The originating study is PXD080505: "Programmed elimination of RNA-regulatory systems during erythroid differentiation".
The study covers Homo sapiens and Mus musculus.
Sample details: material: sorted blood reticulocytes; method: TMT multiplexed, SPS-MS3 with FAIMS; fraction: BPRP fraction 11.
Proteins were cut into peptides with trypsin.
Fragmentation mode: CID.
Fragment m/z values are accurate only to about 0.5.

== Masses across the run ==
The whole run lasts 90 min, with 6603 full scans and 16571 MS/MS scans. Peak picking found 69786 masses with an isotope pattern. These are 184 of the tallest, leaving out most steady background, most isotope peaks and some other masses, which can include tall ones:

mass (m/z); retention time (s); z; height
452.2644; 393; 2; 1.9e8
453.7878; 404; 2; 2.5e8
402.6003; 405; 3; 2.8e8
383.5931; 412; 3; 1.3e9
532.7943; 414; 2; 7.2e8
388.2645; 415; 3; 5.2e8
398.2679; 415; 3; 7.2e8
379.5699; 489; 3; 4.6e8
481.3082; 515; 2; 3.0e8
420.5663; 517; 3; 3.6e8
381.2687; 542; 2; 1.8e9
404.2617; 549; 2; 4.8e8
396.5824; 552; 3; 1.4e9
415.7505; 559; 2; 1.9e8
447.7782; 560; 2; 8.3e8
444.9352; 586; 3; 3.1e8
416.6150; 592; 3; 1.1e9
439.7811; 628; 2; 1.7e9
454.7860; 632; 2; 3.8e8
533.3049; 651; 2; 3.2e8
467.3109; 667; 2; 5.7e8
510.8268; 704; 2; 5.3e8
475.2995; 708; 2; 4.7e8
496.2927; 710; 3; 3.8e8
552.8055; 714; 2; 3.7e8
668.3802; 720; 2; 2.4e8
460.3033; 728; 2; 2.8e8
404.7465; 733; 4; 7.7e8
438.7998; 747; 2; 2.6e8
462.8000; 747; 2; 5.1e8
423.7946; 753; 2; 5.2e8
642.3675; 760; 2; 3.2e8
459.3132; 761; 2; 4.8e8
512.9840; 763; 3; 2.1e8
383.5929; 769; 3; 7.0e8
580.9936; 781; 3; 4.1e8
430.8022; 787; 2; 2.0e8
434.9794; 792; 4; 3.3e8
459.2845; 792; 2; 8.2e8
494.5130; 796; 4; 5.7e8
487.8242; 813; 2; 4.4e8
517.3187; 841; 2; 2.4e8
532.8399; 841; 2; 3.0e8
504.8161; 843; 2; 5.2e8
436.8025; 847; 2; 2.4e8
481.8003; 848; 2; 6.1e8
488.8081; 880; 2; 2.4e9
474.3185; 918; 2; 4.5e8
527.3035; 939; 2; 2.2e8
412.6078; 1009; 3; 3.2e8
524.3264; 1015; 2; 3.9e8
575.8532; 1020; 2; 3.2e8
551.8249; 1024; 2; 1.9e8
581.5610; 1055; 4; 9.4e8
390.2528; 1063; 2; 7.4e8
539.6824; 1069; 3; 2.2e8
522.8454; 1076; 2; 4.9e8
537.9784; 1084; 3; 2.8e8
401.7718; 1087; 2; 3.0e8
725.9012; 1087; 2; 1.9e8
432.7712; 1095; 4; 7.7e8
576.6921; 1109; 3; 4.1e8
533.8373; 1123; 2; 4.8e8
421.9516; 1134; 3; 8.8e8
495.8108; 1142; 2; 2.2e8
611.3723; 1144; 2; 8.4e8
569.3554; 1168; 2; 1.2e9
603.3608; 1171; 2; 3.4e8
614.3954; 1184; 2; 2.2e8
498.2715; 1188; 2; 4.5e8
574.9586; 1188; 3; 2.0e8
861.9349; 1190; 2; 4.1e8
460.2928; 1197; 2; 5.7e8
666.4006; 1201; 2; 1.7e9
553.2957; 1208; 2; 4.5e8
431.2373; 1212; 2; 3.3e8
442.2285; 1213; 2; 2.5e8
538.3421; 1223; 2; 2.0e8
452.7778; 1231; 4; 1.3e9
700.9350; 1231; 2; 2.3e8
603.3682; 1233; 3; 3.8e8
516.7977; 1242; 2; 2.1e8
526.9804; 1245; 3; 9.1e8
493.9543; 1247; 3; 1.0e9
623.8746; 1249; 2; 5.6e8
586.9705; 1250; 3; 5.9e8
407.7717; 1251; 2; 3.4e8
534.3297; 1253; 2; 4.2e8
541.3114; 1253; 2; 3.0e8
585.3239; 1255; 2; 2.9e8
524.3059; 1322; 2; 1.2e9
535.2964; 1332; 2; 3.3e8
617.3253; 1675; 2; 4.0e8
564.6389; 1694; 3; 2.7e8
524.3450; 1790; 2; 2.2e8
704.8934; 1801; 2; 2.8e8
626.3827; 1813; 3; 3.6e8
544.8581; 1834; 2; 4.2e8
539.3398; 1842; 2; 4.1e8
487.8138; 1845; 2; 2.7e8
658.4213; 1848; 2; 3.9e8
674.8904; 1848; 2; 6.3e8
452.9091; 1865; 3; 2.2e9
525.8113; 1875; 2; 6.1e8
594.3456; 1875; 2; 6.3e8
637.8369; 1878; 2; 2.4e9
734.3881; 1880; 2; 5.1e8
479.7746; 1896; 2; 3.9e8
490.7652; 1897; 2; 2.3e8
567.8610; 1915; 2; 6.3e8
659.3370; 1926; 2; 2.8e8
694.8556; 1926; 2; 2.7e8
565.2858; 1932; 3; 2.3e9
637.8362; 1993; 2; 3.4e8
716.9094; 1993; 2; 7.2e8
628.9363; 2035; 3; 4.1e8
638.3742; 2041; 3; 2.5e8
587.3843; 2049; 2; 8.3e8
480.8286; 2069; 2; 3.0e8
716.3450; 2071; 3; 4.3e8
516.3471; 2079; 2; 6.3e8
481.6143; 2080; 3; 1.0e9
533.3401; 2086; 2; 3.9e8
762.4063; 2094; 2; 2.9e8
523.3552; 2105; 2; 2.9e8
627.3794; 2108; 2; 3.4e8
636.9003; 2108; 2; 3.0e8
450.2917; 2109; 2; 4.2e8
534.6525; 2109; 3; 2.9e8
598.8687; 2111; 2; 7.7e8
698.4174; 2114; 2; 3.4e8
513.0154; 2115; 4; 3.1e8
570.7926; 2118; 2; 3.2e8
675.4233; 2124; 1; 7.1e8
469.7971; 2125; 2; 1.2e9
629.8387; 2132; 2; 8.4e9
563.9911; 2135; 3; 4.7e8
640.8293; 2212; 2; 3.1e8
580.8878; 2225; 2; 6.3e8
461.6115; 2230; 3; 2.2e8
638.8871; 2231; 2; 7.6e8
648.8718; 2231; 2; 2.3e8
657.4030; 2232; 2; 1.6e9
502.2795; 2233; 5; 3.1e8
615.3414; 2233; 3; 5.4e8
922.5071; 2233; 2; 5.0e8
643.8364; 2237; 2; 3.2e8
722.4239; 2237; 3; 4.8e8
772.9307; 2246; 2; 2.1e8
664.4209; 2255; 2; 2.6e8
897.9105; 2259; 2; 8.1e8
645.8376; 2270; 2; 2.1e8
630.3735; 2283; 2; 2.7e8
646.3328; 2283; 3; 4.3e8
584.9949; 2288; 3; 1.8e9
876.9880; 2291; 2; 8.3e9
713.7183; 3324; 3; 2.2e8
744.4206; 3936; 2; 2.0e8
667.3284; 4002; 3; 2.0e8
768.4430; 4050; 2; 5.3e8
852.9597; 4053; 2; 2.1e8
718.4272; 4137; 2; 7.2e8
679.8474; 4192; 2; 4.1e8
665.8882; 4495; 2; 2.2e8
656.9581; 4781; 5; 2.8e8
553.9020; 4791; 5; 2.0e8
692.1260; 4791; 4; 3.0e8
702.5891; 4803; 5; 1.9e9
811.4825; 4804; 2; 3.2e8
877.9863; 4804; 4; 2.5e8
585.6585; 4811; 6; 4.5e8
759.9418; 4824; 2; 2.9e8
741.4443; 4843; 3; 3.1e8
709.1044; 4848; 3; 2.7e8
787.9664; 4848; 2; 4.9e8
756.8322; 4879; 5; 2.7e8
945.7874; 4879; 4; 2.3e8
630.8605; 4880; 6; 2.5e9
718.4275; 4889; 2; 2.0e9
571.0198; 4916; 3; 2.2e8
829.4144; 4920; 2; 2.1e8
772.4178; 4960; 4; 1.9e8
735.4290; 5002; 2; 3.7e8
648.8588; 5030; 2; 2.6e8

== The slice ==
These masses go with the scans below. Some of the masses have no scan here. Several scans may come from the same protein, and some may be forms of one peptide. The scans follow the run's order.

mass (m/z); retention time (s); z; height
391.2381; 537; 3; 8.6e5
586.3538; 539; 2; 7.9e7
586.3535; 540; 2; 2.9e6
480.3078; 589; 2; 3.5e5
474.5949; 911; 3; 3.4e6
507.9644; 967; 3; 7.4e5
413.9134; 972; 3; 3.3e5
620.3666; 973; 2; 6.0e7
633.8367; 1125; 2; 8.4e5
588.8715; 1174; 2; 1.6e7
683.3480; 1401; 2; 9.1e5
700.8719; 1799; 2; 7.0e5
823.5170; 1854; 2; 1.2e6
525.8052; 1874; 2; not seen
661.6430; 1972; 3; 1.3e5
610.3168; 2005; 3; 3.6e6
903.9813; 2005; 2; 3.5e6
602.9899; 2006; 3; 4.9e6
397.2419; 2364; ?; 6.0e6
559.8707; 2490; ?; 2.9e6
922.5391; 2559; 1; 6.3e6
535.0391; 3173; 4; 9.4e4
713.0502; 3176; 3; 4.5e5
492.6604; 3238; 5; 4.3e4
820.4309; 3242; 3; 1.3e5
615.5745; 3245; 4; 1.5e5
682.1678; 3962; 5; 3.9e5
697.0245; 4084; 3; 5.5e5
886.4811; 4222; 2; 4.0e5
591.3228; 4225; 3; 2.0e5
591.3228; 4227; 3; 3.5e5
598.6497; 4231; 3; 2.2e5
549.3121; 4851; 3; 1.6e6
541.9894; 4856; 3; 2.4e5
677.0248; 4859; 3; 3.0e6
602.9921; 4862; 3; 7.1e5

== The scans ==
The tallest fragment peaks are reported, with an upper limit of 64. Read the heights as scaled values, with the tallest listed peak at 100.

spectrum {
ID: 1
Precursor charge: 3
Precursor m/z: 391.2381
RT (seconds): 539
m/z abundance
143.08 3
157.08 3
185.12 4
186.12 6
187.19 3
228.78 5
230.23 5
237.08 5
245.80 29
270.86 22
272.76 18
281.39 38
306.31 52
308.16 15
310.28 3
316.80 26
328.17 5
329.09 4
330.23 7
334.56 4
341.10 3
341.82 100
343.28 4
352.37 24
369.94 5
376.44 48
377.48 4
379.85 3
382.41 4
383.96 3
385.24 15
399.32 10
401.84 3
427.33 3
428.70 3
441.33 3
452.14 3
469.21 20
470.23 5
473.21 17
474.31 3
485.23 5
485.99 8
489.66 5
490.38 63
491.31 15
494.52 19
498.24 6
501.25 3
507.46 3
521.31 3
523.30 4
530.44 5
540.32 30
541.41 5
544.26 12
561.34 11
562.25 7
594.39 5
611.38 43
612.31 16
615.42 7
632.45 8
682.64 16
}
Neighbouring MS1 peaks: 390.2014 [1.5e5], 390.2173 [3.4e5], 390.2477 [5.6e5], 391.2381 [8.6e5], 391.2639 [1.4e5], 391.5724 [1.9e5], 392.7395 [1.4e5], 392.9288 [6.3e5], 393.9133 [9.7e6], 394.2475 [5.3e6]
First choice: IAGQVAAANK(tmt)
Chance of being right: 0.99
Annotation: b8 2+ = 341.82, y2 = 490.38, b7 2+ = 306.31, y1 = 376.44, b7 = 611.38, y3 2+ = 281.39, b6 = 540.32, y2 2+ = 245.80, y4 2+ = 316.80, y5 2+ = 352.37, b6 2+ = 270.86, b5 = 469.21, y8 2+ = 494.52, b7 iso1 = 612.31, y2 iso1 = 491.31, precursor-H2O 3+ = 385.24, y3 = 561.34, y4 = 632.45, y4-NH3 = 615.42, b6 iso1 = 541.41, b5 iso1 = 470.23, b2 = 185.12, y1 iso1 = 377.48, y6 2+ = 401.84

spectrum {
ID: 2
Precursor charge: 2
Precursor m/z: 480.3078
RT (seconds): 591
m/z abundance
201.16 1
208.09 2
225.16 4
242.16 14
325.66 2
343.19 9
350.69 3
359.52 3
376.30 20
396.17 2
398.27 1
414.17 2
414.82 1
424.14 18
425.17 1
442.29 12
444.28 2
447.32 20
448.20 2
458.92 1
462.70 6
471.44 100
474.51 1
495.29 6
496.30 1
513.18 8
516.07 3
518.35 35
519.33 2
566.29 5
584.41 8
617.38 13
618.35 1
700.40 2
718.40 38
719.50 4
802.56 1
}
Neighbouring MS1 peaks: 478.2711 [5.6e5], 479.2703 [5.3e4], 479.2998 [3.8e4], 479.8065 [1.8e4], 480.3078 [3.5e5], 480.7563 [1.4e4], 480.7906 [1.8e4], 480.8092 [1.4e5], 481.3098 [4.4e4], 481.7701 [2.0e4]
First choice: IQTVAAK(tmt)
Chance of being right: 0.99
Annotation: precursor-H2O 2+ = 471.44, y5 = 718.40, y3 = 518.35, y2 = 447.32, y1 = 376.30, y6 2+ or b4-H2O = 424.14, b2 = 242.16, y4 = 617.38, b4 = 442.29, b3 = 343.19, b6 = 584.41, b5 = 513.18, b5-H2O = 495.29, b6-H2O = 566.29, b2-NH3 = 225.16, y5 iso1 = 719.50, y5-H2O 2+ = 350.69, y5-H2O = 700.40, y2 iso1 = 448.20, y3 iso1 = 519.33, y4 iso1 = 618.35

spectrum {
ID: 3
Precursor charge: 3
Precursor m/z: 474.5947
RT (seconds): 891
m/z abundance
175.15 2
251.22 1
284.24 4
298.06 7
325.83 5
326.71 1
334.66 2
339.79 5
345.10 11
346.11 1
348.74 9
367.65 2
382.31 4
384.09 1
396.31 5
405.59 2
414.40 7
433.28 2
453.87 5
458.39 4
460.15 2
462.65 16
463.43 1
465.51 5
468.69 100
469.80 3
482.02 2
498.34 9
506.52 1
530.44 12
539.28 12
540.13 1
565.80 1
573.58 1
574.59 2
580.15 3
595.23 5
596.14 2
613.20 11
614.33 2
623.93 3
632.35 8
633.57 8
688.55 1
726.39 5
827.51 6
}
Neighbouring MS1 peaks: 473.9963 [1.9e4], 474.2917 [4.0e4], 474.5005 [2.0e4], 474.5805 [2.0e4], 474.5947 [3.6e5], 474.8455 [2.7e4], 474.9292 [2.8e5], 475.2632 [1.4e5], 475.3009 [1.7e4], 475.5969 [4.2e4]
First choice: (tmt)-DLHTLDSHVR
Chance of being right: 0.99
Annotation: precursor-H2O 3+ = 468.69, b6 2+ = 462.65, y9 2+ = 539.28, y9-H2O 2+ = 530.44, b1 = 345.10, y5 = 613.20, b4 2+ = 348.74, y4 = 498.34, y7 2+ = 414.40, y7 = 827.51, y6 = 726.39, b6-H2O 2+ = 453.87, b5-H2O 2+ = 396.31, b2 = 458.39, y5 iso1 = 614.33

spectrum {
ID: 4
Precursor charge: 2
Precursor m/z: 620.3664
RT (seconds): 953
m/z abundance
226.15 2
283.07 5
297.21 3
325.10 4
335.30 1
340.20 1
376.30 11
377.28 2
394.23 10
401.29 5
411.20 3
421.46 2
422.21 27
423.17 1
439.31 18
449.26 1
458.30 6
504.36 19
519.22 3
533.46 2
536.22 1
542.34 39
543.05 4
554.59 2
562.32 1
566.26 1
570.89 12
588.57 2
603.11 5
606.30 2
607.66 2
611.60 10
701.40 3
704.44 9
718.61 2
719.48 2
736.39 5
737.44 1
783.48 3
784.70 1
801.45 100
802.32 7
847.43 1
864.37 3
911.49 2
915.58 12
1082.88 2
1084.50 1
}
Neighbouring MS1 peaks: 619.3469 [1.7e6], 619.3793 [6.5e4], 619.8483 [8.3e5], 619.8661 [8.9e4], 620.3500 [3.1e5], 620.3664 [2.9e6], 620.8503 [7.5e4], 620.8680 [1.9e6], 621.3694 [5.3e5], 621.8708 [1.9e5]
First choice: VGPANPSLQK(tmt)
Chance of being right: 0.99
Annotation: y5 = 801.45, y8 2+ = 542.34, b5-NH3 = 422.21, y2 = 504.36, b5 = 439.31, y9 2+ = 570.89, y6 = 915.58, y1 = 376.30, precursor-H2O 2+ = 611.60, y4 = 704.44, y5 iso1 = 802.32, y6 2+ = 458.30, y5 2+ = 401.29, b8 = 736.39, b4 = 325.10, b6-NH3 = 519.22, b9 = 864.37, a5 = 411.20, y5-H2O = 783.48, a4 = 297.21, b7-NH3 = 606.30, y1 iso1 = 377.28, a3 = 226.15, b8 iso1 = 737.44, b5-NH3 iso1 = 423.17

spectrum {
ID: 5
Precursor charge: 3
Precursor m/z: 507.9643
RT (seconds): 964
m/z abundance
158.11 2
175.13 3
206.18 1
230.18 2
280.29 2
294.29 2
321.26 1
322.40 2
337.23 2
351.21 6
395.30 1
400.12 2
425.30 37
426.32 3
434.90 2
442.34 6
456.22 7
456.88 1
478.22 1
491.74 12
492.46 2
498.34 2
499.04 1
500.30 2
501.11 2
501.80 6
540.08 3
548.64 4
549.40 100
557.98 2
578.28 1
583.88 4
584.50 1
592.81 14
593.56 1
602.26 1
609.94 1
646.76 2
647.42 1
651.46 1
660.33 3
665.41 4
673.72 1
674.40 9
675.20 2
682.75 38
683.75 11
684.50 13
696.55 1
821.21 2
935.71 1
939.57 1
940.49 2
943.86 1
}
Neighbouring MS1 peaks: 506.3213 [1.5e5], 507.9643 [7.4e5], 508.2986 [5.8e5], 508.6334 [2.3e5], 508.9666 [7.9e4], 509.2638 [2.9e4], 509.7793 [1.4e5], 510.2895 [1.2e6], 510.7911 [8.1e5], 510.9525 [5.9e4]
First choice: (tmt)-K(tmt)GGPLADSYR
Chance of being right: 0.99
Annotation: b7 2+ = 549.40, y3 = 425.30, b8 2+ = 592.81, b3-NH3 = 684.50, b6 2+ = 491.74, b9 2+ = 674.40, b5 2+ = 456.22, b3 2+ = 351.21, b8-H2O 2+ = 583.88, b9-H2O 2+ = 665.41, y1 = 175.13, y3 iso1 = 426.32, y4 = 540.08, y1-NH3 = 158.11, b1 2+ = 294.29

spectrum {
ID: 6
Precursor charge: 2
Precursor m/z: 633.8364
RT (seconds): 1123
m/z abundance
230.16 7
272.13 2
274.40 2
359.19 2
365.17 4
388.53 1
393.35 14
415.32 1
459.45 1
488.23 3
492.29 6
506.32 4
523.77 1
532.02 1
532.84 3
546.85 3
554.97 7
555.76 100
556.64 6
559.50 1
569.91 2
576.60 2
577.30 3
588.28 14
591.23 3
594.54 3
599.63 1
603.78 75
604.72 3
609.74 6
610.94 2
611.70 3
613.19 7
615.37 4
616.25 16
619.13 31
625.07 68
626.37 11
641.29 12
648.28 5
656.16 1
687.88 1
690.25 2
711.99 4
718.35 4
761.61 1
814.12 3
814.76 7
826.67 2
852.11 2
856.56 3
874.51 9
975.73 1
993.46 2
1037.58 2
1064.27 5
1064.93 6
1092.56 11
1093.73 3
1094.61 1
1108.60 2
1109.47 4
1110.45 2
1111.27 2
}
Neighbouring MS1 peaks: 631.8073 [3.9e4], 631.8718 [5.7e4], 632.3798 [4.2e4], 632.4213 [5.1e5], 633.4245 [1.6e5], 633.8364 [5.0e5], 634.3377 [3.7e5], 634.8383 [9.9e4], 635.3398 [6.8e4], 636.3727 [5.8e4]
First choice: (tmt)-YPEAPPSVR with a sodium ion in place of a proton (+21.982 Da) (unlocalised)
Chance of being right: 0.90
Annotation: y5 = 555.76, precursor-H2O 2+ = 625.07, b1 = 393.35, b3 = 641.29, y6 = 626.37, b8 = 1092.56, y8 = 874.51, a3 = 613.19, y5 iso1 = 556.64, a1 = 365.17, b8 iso1 = 1093.73, y8-H2O = 856.56

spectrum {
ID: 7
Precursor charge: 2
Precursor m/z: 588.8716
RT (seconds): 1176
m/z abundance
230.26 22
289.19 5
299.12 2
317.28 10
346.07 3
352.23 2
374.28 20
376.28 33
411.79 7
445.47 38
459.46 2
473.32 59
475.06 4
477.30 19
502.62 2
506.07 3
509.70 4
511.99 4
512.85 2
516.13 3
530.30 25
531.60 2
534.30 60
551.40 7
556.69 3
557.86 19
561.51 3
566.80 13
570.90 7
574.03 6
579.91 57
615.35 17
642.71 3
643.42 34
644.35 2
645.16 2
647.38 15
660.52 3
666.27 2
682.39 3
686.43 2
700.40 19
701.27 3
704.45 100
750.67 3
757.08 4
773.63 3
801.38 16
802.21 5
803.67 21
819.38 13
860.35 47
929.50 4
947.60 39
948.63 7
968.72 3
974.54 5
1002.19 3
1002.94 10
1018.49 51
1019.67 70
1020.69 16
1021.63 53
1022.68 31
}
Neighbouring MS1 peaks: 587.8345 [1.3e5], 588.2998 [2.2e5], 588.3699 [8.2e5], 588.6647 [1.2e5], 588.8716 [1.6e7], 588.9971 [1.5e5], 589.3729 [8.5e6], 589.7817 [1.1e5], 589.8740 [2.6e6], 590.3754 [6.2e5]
First choice: (tmt)-SGVGLGTK(tmt)
Chance of being right: 0.99
Annotation: y5 = 704.45, y3 = 534.30, b3 = 473.32, precursor-H2O 2+ = 579.91, y7 = 860.35, b5 = 643.42, y1 = 376.28, b4 = 530.30, y6 = 803.67, b2 = 374.28, b6 = 700.40, y2 = 477.30, a5 = 615.35, b7 = 801.38, y4 = 647.38, b1 = 317.28, a1 = 289.19, b7 iso1 = 802.21, b6 iso1 = 701.27, b6-H2O = 682.39, b5 iso1 = 644.35, y5-H2O = 686.43

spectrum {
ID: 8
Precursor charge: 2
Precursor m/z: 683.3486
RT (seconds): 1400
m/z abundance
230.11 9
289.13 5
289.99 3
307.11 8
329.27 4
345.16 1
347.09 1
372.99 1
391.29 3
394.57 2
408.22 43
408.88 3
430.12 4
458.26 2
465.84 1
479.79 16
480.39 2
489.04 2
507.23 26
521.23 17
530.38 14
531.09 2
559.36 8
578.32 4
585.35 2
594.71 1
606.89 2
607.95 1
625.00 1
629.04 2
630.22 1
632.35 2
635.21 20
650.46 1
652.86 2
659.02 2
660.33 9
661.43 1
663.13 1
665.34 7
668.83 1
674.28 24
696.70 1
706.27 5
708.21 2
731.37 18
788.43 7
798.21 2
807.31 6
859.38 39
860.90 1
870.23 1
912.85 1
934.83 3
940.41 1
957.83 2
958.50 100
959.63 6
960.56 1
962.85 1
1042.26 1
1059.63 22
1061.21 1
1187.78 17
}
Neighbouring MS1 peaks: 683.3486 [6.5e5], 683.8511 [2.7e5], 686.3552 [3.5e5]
First choice: (tmt)-DLTTAGAVTQC(cam)
Chance of being right: 0.99
Annotation: b8 = 958.50, y3 = 408.22, b7 = 859.38, y4 = 507.23, precursor-H2O 2+ = 674.28, b9 = 1059.63, y6 = 635.21, b5 = 731.37, b10 = 1187.78, b4 = 660.33, y2 = 307.11, b3 = 559.36, b6 = 788.43, y8 = 807.31, b8 iso1 = 959.63, y2-H2O = 289.13, y7 = 706.27, y5 = 578.32, b2 = 458.26, b4 iso1 = 661.43

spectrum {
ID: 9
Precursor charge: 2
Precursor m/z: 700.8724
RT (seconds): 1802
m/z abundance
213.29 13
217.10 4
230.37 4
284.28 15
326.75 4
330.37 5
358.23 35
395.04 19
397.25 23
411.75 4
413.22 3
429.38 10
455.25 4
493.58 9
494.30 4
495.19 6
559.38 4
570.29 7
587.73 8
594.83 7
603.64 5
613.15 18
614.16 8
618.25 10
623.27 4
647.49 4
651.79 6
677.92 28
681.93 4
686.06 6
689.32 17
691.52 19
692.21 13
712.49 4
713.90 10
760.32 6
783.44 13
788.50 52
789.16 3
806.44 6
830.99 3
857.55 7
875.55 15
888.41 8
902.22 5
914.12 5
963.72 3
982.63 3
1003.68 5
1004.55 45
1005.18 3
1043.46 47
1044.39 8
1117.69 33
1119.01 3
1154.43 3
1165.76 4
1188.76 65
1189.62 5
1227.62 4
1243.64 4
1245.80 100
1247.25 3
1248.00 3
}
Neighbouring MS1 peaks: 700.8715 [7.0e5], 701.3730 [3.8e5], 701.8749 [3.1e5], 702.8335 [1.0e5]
First choice: (tmt)-QPYAVSELAGH
Chance of being right: 0.99
Annotation: b10 = 1245.80, b9 = 1188.76, b5 = 788.50, y10 = 1043.46, b7 = 1004.55, b1 = 358.23, b8 = 1117.69, y4 = 397.25, y6 = 613.15, b4 = 689.32, y3 = 284.28, b6 = 875.55, y8 = 783.44, precursor-H2O 2+ = 692.21, y2 = 213.29, b3 = 618.25, y6 iso1 = 614.16, y10 iso1 = 1044.39, b6-H2O = 857.55, a1 = 330.37, b9 iso1 = 1189.62, y7 = 712.49, b10-H2O = 1227.62, b2 = 455.25

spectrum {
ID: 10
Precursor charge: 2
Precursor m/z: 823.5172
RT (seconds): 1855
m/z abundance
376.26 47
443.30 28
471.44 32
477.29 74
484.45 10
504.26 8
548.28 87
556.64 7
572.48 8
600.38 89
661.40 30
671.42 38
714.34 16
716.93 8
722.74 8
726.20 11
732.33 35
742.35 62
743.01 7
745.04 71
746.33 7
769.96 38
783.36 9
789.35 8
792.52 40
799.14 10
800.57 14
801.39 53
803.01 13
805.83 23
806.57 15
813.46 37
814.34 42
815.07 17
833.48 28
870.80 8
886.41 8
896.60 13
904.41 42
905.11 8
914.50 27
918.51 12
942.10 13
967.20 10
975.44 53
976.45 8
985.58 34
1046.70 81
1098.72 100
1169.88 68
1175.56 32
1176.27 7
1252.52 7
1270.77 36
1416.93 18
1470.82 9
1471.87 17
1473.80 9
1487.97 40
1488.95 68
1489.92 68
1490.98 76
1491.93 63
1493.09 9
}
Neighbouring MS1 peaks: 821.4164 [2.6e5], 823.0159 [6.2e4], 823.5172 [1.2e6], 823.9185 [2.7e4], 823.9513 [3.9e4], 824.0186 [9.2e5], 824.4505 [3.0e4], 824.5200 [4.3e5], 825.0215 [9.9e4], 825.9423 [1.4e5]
First choice: K(tmt)LEAAATALATK(tmt)
Chance of being right: 0.99
Annotation: b9 = 1098.72, b3 = 600.38, y3 = 548.28, y9 = 1046.70, y2 = 477.29, b10 = 1169.88, b5 = 742.35, y8 = 975.44, y1 = 376.26, y7 = 904.41, precursor-H2O 2+ = 814.34, b4 = 671.42, b6 = 813.46, b11 = 1270.77, y5 = 732.33, b8 = 985.58, y10 = 1175.56, b2 = 471.44, y4 = 661.40, y6 = 833.48, a2 = 443.30, b7 = 914.50, a5 or y5-H2O = 714.34, b7-H2O = 896.60, a3 = 572.48, y8 iso1 = 976.45, b11-H2O = 1252.52

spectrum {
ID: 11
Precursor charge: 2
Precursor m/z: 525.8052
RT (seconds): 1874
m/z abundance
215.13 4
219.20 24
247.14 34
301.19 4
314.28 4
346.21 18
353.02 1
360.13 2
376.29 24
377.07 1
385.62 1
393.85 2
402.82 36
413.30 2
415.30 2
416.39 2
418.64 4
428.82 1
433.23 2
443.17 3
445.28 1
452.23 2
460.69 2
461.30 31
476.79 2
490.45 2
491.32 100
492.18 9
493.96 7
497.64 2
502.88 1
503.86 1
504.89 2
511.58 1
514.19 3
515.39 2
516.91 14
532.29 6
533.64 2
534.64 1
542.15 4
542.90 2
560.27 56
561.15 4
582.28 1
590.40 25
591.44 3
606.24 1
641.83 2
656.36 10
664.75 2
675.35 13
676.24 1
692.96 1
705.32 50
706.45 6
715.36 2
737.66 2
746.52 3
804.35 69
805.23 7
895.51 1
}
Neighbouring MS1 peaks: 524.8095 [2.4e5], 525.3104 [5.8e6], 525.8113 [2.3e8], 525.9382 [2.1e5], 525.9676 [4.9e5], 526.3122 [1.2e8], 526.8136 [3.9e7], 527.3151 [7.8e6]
First choice: FVVDVDK(tmt)
Chance of being right: 0.99
Annotation: y2 = 491.32, y5 = 804.35, b5 = 560.27, y4 = 705.32, y5 2+ = 402.82, b2 = 247.14, b4 = 461.30, y3 = 590.40, a2 = 219.20, y1 = 376.29, b3 = 346.21, precursor-H2O 2+ = 516.91, b6 = 675.35, y2 iso1 = 492.18, y5 iso1 = 805.23, y4 iso1 = 706.45, a5 = 532.29, b5 iso1 = 561.15, y3 iso1 = 591.44, b6 iso1 = 676.24

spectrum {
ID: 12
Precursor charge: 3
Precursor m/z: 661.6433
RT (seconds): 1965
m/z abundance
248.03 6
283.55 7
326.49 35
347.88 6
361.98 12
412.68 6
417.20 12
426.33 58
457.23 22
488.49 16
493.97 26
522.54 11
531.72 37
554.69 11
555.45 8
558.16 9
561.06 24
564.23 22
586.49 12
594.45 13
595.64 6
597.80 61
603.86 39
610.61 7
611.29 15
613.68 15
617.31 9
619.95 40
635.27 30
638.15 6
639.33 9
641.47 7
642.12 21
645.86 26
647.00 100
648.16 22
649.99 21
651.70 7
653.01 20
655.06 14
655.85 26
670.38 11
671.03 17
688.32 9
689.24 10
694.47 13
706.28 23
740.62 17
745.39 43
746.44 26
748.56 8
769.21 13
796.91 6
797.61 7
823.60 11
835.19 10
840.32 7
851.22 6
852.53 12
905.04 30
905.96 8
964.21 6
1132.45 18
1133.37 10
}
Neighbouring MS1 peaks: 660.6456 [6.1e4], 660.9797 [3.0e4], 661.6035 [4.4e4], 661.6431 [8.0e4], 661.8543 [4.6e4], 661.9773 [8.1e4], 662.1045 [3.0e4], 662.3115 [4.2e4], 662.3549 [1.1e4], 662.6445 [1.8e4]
First choice: (tmt)-ASVYFVFSQC(cam)QAWC(cam) as its M+1 isotope
Chance of being right: 0.10
Not ruled out: (tmt)-M(ox)DMVENADSLQ(deam)AQER [0.05]; (tmt)-M(ox)DMVENADSLQAQ(deam)ER [0.05]; (tmt)-M(ox)DMVENADSLQAQER as its M+1 isotope [0.05]
Annotation for the first candidate: y5-H2O = 706.28, y4 = 564.23, y6 = 852.53, b7 2+ = 522.54, y6-NH3 = 835.19, b5 = 797.61

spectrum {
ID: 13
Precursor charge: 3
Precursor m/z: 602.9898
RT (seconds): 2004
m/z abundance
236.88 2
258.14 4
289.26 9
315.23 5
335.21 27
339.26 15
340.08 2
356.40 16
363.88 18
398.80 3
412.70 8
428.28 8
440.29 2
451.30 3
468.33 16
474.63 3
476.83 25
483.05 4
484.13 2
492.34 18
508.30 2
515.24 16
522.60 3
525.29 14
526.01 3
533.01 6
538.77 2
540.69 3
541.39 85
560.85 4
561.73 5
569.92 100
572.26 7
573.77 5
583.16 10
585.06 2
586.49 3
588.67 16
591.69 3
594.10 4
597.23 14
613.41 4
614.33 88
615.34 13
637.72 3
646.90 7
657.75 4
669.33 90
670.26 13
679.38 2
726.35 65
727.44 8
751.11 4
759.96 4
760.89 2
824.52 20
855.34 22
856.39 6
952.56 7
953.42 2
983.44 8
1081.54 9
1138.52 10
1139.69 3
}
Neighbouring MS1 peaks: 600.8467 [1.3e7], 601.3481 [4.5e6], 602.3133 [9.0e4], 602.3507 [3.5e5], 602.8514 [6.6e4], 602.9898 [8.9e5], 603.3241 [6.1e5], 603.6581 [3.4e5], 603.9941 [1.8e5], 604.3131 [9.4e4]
First choice: (tmt)-SSPLPLQEGPGPEGGR
Chance of being right: 0.99
Annotation: b9 2+ = 569.92, y7 = 669.33, b4 = 614.33, b8 2+ = 541.39, y8 = 726.35, y7 2+ = 335.21, b7 2+ = 476.83, y9 = 855.34, b6 = 824.52, y10 2+ = 492.34, y8 2+ = 363.88, b5 2+ = 356.40, y5 = 515.24, b4 iso1 = 615.34, y7 iso1 = 670.26, b9 = 1138.52, y3 or a1 = 289.26, b8 = 1081.54, y9 2+ = 428.28, y8 iso1 = 727.44, y10 = 983.44, b7 = 952.56, y6 = 572.26, b11 2+ = 646.90, y9 iso1 = 856.39, b9-H2O 2+ = 560.85, b13 2+ = 759.96, y5 2+ = 258.14, b9 iso1 = 1139.69, b7 iso1 = 953.42

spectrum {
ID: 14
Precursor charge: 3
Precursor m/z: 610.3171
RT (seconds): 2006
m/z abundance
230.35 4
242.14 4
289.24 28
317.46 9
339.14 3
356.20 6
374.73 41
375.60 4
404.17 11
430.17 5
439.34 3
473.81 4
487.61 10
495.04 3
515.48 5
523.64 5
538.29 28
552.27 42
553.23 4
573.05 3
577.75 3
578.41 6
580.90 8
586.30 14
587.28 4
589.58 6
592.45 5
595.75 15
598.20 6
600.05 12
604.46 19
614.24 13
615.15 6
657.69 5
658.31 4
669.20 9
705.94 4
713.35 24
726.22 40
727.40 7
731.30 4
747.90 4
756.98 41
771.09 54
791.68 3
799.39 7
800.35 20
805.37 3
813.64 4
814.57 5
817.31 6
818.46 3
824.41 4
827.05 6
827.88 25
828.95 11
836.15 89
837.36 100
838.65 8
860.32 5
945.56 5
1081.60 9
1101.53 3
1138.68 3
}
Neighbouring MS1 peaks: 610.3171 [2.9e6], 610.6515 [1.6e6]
Against scan 13, the neutral mass is about 21.98 Da heavier. Recurring here: that scan's b4, b6, y7 and y8. Moved by the same mass, divided by the ion's charge: that scan's b8 2+ to 552.27, b9 2+ to 580.90, b13 2+ to 771.09, y9 2+ to 439.34.
First choice: (tmt)-SSPLPLQEGPGPEGGR, carrying a sodium ion in place of a proton (+21.982 Da) at an undetermined site
Chance of being right: 0.90
Annotation: b13 2+ = 771.09, b8 2+ = 552.27, y15 2+ = 756.98, y8 = 726.22, y3 or a1 = 289.24, b15 2+ = 827.88, y14 2+ = 713.35, precursor-H2O 3+ = 604.46, a4 = 586.30, b4 = 614.24, b2 = 404.17, y7 = 669.20, b9 2+ = 580.90, y8 iso1 = 727.40, b14 2+ = 799.39, b4 iso1 = 615.15, b6 = 824.41, y9 2+ = 439.34

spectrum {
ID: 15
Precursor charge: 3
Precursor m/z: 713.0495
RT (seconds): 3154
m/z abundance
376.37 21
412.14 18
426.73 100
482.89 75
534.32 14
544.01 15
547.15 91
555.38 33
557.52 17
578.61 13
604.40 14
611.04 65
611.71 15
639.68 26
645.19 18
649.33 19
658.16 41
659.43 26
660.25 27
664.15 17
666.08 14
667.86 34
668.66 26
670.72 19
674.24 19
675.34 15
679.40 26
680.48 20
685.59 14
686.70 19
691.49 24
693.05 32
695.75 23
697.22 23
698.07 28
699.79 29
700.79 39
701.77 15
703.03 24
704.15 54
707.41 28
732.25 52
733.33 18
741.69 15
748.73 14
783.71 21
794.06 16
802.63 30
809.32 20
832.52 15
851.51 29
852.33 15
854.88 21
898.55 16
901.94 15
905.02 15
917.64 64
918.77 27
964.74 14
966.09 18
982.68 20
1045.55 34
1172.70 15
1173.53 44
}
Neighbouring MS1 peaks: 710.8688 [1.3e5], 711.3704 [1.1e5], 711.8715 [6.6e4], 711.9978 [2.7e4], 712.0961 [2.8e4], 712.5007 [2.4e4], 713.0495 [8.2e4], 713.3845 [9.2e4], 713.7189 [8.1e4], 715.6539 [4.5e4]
First choice: (tmt)-TNVLGHLQQGGAPTPFDR
Chance of being right: 0.99
Annotation: b6 2+ = 426.73, b8 2+ = 547.15, b7 2+ = 482.89, b9 2+ = 611.04, y6 = 732.25, y11 = 1173.53, y10 = 1045.55, b11 2+ = 667.86, b14 2+ = 802.63, b6 = 851.51, b10 2+ = 639.68, y6 iso1 = 733.33, b6 iso1 = 852.33, b7 = 964.74, y4 = 534.32

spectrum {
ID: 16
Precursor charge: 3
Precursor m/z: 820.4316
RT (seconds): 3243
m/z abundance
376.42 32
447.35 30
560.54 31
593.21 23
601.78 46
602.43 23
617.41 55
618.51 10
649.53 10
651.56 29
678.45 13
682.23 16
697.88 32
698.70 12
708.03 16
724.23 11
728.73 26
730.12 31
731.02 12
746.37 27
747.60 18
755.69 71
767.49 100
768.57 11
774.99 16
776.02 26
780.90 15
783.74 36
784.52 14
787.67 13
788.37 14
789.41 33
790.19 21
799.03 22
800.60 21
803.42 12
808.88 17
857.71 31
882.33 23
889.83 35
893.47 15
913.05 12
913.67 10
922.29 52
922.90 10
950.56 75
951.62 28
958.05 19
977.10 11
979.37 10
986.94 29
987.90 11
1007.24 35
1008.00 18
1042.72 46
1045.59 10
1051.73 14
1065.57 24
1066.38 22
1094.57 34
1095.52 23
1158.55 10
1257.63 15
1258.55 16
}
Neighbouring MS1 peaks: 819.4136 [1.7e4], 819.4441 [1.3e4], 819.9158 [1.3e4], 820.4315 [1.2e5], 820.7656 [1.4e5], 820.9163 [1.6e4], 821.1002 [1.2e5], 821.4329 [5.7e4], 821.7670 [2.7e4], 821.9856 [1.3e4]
First choice: TGISEGHTVYIVHDGFEGLAK(tmt)
Chance of being right: 0.99
Annotation: y7 = 950.56, b14 2+ = 755.69, y4 = 617.41, b17 2+ = 922.29, y9 2+ = 601.78, b20 2+ = 1042.72, b15 2+ = 783.74, y14 2+ = 889.83, b19 2+ = 1007.24, y18 2+ = 1094.57, y12 2+ = 789.41, b13 2+ = 697.88, y1 = 376.42, y18 3+ = 730.12, y3 = 560.54, b16 2+ = 857.71, y2 = 447.35, y16 2+ = 986.94, y10 2+ = 651.56, y7 iso1 = 951.62, y5 or b14-H2O 2+ = 746.37, y8 = 1065.57, b9 = 882.33, y15 2+ = 958.05, y11 2+ = 708.03, b15-H2O 2+ = 774.99, b7 = 682.23, y6 = 893.47, b12 = 1257.63, b17-H2O 2+ = 913.05, b11 = 1158.55, b10 = 1045.59, y4 iso1 = 618.51

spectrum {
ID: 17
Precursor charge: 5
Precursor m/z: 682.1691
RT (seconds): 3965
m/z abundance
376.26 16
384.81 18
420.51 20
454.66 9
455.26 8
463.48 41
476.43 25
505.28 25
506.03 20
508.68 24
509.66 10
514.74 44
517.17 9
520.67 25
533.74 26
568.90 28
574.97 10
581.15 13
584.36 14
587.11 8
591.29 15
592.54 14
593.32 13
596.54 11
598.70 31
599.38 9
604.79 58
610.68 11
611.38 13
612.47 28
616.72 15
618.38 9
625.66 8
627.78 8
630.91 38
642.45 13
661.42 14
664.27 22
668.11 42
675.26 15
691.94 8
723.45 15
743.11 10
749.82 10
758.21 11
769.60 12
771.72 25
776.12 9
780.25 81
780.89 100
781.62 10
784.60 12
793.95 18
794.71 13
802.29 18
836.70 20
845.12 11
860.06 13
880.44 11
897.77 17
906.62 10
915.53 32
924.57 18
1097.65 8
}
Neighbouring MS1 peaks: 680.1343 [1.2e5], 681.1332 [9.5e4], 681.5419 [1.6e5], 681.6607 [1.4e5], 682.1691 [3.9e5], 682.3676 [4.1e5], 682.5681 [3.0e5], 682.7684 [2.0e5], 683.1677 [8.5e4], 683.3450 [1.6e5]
First choice: (tmt)-VLAALAASTGSSSVASSSAPPAASSGQATTQSK(tmt)
Chance of being right: 0.90
Annotation: y14 2+ = 780.89, y2 = 463.48, b19-H2O 2+ = 915.53, b19 2+ = 924.57, b16 2+ = 802.29, y1 = 376.26, y3 = 591.29, b4 = 584.36

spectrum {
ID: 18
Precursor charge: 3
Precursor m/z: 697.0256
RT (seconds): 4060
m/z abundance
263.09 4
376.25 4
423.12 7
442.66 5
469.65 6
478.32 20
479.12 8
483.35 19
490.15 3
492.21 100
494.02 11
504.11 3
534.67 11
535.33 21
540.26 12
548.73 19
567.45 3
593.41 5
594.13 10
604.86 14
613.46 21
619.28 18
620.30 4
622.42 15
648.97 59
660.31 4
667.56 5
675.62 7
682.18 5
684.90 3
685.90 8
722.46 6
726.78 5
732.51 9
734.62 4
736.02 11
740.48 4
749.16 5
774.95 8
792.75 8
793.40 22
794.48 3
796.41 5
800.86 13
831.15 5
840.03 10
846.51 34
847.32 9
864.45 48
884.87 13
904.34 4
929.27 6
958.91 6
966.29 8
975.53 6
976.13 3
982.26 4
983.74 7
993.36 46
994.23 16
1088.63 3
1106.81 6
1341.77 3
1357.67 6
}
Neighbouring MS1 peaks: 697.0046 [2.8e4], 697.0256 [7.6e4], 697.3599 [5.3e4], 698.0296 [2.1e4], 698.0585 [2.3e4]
First choice: (tmt)-MEEINHLEAAESIAFR
Chance of being right: 0.99
Annotation: b6 2+ = 492.21, b9 2+ = 648.97, y8 = 864.45, y9 = 993.36, b5 = 846.51, y7 = 793.40, b8 2+ or y11-H2O 2+ = 613.46, b7 2+ = 548.73, b3 = 619.28, y9 iso1 = 994.23, y11 2+ = 622.42, y14 2+ = 800.86, b14 2+ = 884.87, y13 2+ = 736.02, b13-H2O 2+ = 840.03, b5 iso1 = 847.32, b4 = 732.51, b6-NH3 = 966.29, y6 = 722.46, y12 = 1357.67, y5 = 593.41, b3 iso1 = 620.30, y3-NH3 = 376.25, y7 iso1 = 794.48, b2 = 490.15

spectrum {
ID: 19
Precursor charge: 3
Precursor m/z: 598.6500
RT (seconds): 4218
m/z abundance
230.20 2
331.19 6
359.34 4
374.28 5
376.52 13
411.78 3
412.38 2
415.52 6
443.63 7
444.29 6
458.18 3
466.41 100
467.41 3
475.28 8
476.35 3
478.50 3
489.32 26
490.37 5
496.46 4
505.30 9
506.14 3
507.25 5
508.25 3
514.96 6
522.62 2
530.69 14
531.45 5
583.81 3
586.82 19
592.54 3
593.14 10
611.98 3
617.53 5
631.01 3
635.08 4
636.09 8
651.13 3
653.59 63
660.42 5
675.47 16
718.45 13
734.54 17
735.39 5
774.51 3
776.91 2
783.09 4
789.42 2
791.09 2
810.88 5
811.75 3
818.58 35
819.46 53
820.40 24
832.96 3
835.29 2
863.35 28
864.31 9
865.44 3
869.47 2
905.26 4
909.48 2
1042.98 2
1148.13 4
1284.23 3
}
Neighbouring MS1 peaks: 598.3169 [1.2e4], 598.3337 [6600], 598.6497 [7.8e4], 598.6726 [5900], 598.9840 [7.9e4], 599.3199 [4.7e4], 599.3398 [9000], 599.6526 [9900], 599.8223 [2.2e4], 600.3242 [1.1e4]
First choice: (tmt)-EVFEETGFDIK(tmt) with a sodium ion in place of a proton (+21.982 Da) (unlocalised)
Chance of being right: 0.90
Annotation: y6 2+ = 466.41, b9 2+ = 653.59, b5 = 863.35, y2 = 489.32, b4 = 734.54, y7 2+ = 530.69, y1 = 376.52, y10 2+ = 718.45, b5 iso1 = 864.31, a1 = 331.19, b4 iso1 = 735.39, y2 iso1 = 490.37, b2 = 458.18

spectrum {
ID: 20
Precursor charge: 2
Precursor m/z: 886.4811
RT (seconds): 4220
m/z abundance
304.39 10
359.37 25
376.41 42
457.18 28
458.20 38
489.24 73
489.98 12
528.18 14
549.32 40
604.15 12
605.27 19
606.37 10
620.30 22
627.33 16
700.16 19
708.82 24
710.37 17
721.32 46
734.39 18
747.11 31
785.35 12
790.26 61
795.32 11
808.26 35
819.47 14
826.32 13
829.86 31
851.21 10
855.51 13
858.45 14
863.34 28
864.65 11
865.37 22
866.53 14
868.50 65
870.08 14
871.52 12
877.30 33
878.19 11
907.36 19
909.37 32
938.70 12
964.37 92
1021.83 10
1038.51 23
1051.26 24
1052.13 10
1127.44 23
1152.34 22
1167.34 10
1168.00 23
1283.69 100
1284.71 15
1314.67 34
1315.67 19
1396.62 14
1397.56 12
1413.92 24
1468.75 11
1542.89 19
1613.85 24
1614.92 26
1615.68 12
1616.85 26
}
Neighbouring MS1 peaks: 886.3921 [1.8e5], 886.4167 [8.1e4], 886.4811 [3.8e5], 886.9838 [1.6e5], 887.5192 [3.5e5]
Compared with scan 19, this peptide measures about 21.98 Da lighter. Shared peaks include scan 19's b2, b4, b5, y1 and y2.
First choice: (tmt)-EVFEETGFDIK(tmt)
Chance of being right: 0.99
Annotation: b9 = 1283.69, b6 = 964.37, y2 = 489.24, y1 = 376.41, b2 = 458.20, y5 = 808.26, y9 = 1314.67, precursor-H2O 2+ = 877.30, y6 = 909.37, b5 = 863.34, b1 or y1-NH3 = 359.37, y10 = 1413.92, y7 = 1038.51, y9 iso1 = 1315.67, b3 = 605.27, b4 = 734.39, b9 iso1 = 1284.71, b10 = 1396.62, y3 = 604.15, b10 iso1 = 1397.56, b3 iso1 = 606.37, y8 = 1167.34

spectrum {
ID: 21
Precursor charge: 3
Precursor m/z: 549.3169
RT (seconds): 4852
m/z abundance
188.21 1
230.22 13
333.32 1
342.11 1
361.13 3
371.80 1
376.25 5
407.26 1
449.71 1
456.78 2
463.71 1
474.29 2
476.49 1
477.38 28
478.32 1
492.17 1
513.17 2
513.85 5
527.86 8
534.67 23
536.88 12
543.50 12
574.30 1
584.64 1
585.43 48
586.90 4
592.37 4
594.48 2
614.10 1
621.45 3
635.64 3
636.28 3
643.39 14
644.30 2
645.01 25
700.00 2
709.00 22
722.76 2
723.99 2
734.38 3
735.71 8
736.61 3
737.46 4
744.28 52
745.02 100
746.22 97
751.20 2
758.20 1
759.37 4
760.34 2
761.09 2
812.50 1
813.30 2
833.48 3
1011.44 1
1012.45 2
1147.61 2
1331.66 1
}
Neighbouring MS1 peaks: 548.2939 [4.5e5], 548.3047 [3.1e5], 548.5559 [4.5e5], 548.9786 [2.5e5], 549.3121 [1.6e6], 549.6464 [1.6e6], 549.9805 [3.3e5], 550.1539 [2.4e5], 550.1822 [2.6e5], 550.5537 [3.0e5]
First choice: (tmt)-MLFLVAQDTK(tmt) and a sodium ion in place of a proton (+21.982 Da), position not fixed by the fragments
Chance of being right: 0.40
Annotation: b8 2+ = 585.43, y2 = 477.38, y9 2+ = 643.39, y2-H2O 2+ = 230.22, precursor-H2O 3+ = 543.50, y1 = 376.25, y8 2+ = 586.90, b3 = 621.45, b4 = 734.38, b1 = 361.13, b5 = 833.48, b2 = 474.29, y2 iso1 = 478.32

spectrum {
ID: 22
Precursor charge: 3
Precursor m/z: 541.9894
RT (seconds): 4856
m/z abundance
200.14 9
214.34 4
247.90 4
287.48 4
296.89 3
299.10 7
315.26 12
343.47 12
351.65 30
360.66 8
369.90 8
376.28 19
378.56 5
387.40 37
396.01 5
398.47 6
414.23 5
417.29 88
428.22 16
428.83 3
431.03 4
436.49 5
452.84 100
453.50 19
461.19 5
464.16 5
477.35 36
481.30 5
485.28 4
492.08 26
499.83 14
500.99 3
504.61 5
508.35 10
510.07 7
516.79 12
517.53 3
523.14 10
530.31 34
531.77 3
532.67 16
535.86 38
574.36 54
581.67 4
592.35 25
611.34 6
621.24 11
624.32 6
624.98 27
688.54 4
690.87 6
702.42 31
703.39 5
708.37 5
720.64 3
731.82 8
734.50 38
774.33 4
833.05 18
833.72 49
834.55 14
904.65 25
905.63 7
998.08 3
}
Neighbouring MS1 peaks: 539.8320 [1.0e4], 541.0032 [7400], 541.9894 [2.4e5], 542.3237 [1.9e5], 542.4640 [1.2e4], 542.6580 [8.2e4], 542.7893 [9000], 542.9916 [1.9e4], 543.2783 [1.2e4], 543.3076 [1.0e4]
First choice: (tmt)-MLFLVAQDTK(tmt)
Chance of being right: 0.99
Annotation: b6 2+ = 452.84, b5 2+ = 417.29, b8 2+ = 574.36, b4 = 734.50, precursor-H2O 3+ = 535.86, y5-H2O 2+ = 387.40, y2 = 477.35, y4-H2O = 702.42, b9 2+ = 624.98, b6 = 904.65, y3 = 592.35, y1 = 376.28, b7 2+ = 516.79, b3 = 621.24, b6 iso1 = 905.63

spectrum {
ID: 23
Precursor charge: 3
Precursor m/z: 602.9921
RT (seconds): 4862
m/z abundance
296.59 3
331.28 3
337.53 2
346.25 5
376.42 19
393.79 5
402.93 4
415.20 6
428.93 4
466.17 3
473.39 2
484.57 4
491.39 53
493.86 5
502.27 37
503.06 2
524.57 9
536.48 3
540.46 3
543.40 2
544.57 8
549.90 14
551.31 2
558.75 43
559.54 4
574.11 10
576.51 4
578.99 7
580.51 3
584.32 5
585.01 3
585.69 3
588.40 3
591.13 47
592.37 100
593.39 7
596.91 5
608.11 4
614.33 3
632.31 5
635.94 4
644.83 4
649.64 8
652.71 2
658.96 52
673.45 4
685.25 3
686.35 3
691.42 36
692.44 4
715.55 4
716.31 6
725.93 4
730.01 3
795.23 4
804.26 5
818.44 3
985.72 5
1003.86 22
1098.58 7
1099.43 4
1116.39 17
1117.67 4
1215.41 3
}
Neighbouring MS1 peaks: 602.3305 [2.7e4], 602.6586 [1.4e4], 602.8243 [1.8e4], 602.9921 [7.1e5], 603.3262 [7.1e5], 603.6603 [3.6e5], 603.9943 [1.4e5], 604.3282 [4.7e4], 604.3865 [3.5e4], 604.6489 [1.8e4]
First choice: QAMTSIWNALVTDK(tmt)
Chance of being right: 0.99
Annotation: y3 = 592.37, y2 = 491.39, b12 2+ = 658.96, b10 2+ = 558.75, b9 2+ = 502.27, y4 = 691.42, y1 = 376.42, b10 = 1116.39, b10-H2O 2+ = 549.90, y3 iso1 = 593.39, b4-NH3 = 415.20, b6 = 632.31, y4 iso1 = 692.44, y4-H2O = 673.45, b3 = 331.28, b6-H2O = 614.33, b7 = 818.44, y8 2+ = 588.40, y2-H2O = 473.39

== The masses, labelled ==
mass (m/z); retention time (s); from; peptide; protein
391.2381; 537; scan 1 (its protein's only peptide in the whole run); IAGQVAAANK(tmt); Rps19 (rests on one peptide)
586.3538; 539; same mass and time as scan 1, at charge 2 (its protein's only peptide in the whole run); IAGQVAAANK(tmt); Rps19 (rests on one peptide)
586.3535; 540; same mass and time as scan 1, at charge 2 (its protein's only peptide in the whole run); IAGQVAAANK(tmt); Rps19 (rests on one peptide)
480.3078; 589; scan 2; IQTVAAK(tmt); Cul3
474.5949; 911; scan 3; (tmt)-DLHTLDSHVR; Ubr4
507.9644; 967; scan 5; (tmt)-K(tmt)GGPLADSYR; Ca1
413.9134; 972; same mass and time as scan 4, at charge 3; VGPANPSLQK(tmt); Ca1
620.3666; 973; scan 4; VGPANPSLQK(tmt); Ca1
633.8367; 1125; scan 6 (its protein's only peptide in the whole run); (tmt)-YPEAPPSVR with a sodium ion in place of a proton (+21.982 Da); the site is not settled; Ube2v1 (or a close relative) (rests on one peptide)
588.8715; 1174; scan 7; (tmt)-SGVGLGTK(tmt); Ecpas
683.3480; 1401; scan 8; (tmt)-DLTTAGAVTQC(cam); Rpl18a
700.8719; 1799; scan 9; (tmt)-QPYAVSELAGH; Rpl4
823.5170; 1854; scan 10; K(tmt)LEAAATALATK(tmt); Rpl4
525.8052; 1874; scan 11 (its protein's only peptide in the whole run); FVVDVDK(tmt); Psmc5 (rests on one peptide)
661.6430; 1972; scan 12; (tmt)-ASVYFVFSQC(cam)QAWC(cam) as its M+1 isotope (only a guess); -
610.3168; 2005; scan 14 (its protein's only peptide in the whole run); (tmt)-SSPLPLQEGPGPEGGR with a sodium ion in place of a proton (+21.982 Da); the site is not settled; Coro7 (rests on one peptide)
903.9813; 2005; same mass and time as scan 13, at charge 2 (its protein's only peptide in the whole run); (tmt)-SSPLPLQEGPGPEGGR; Coro7 (rests on one peptide)
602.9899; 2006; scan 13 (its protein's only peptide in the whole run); (tmt)-SSPLPLQEGPGPEGGR; Coro7 (rests on one peptide)
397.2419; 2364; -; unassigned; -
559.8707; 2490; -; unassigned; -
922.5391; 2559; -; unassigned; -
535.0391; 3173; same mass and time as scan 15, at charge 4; (tmt)-TNVLGHLQQGGAPTPFDR; Pfkl
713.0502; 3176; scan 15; (tmt)-TNVLGHLQQGGAPTPFDR; Pfkl
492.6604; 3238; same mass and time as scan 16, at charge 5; TGISEGHTVYIVHDGFEGLAK(tmt); Pfkl
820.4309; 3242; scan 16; TGISEGHTVYIVHDGFEGLAK(tmt); Pfkl
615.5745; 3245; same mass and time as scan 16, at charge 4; TGISEGHTVYIVHDGFEGLAK(tmt); Pfkl
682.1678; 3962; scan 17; (tmt)-VLAALAASTGSSSVASSSAPPAASSGQATTQSK(tmt); Ubr4
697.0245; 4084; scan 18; (tmt)-MEEINHLEAAESIAFR; Myo9b
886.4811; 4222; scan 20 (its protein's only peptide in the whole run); (tmt)-EVFEETGFDIK(tmt); Dcp2 (rests on one peptide)
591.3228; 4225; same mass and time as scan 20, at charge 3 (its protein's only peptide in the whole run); (tmt)-EVFEETGFDIK(tmt); Dcp2 (rests on one peptide)
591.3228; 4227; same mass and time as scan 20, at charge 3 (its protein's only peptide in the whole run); (tmt)-EVFEETGFDIK(tmt); Dcp2 (rests on one peptide)
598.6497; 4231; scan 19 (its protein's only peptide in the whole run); (tmt)-EVFEETGFDIK(tmt) and a sodium ion in place of a proton (+21.982 Da), position not fixed by the fragments; Dcp2 (rests on one peptide)
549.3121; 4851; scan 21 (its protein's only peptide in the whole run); (tmt)-MLFLVAQDTK(tmt) with a sodium ion in place of a proton (+21.982 Da); the site is not settled (only a guess); Irgm1, if the peptide is right (rests on one peptide)
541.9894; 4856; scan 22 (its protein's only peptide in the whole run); (tmt)-MLFLVAQDTK(tmt); Irgm1 (rests on one peptide)
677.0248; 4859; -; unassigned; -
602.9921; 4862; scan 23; QAMTSIWNALVTDK(tmt); Ecpas

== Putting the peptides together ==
- Scans 3 and 17: 2 peptides of E3 ubiquitin-protein ligase UBR4 (Ubr4, A2AN08). These scans cover residues 3226-3235 and 3329-3361 of its 5180 residues.
- Scans 4 and 5: 2 peptides of Carbonic anhydrase 1 (Ca1, P13634). These scans cover residues 81-90 and 151-160 of its 261 residues.
- Scans 7 and 23: 2 peptides of Proteasome adapter and scaffold protein ECM29 (Ecpas, Q6PDI5). These scans cover residues 1135-1148 and 1364-1371 of its 1840 residues.
- Scans 9 and 10: 2 peptides of Large ribosomal subunit protein uL4 (Rpl4, Q9D8E6). These scans cover residues 50-60 and 353-364 of its 419 residues.
- Scans 15 and 16: 2 peptides of ATP-dependent 6-phosphofructokinase, liver type (Pfkl, P12382). These scans cover residues 424-444 and 655-672 of its 780 residues.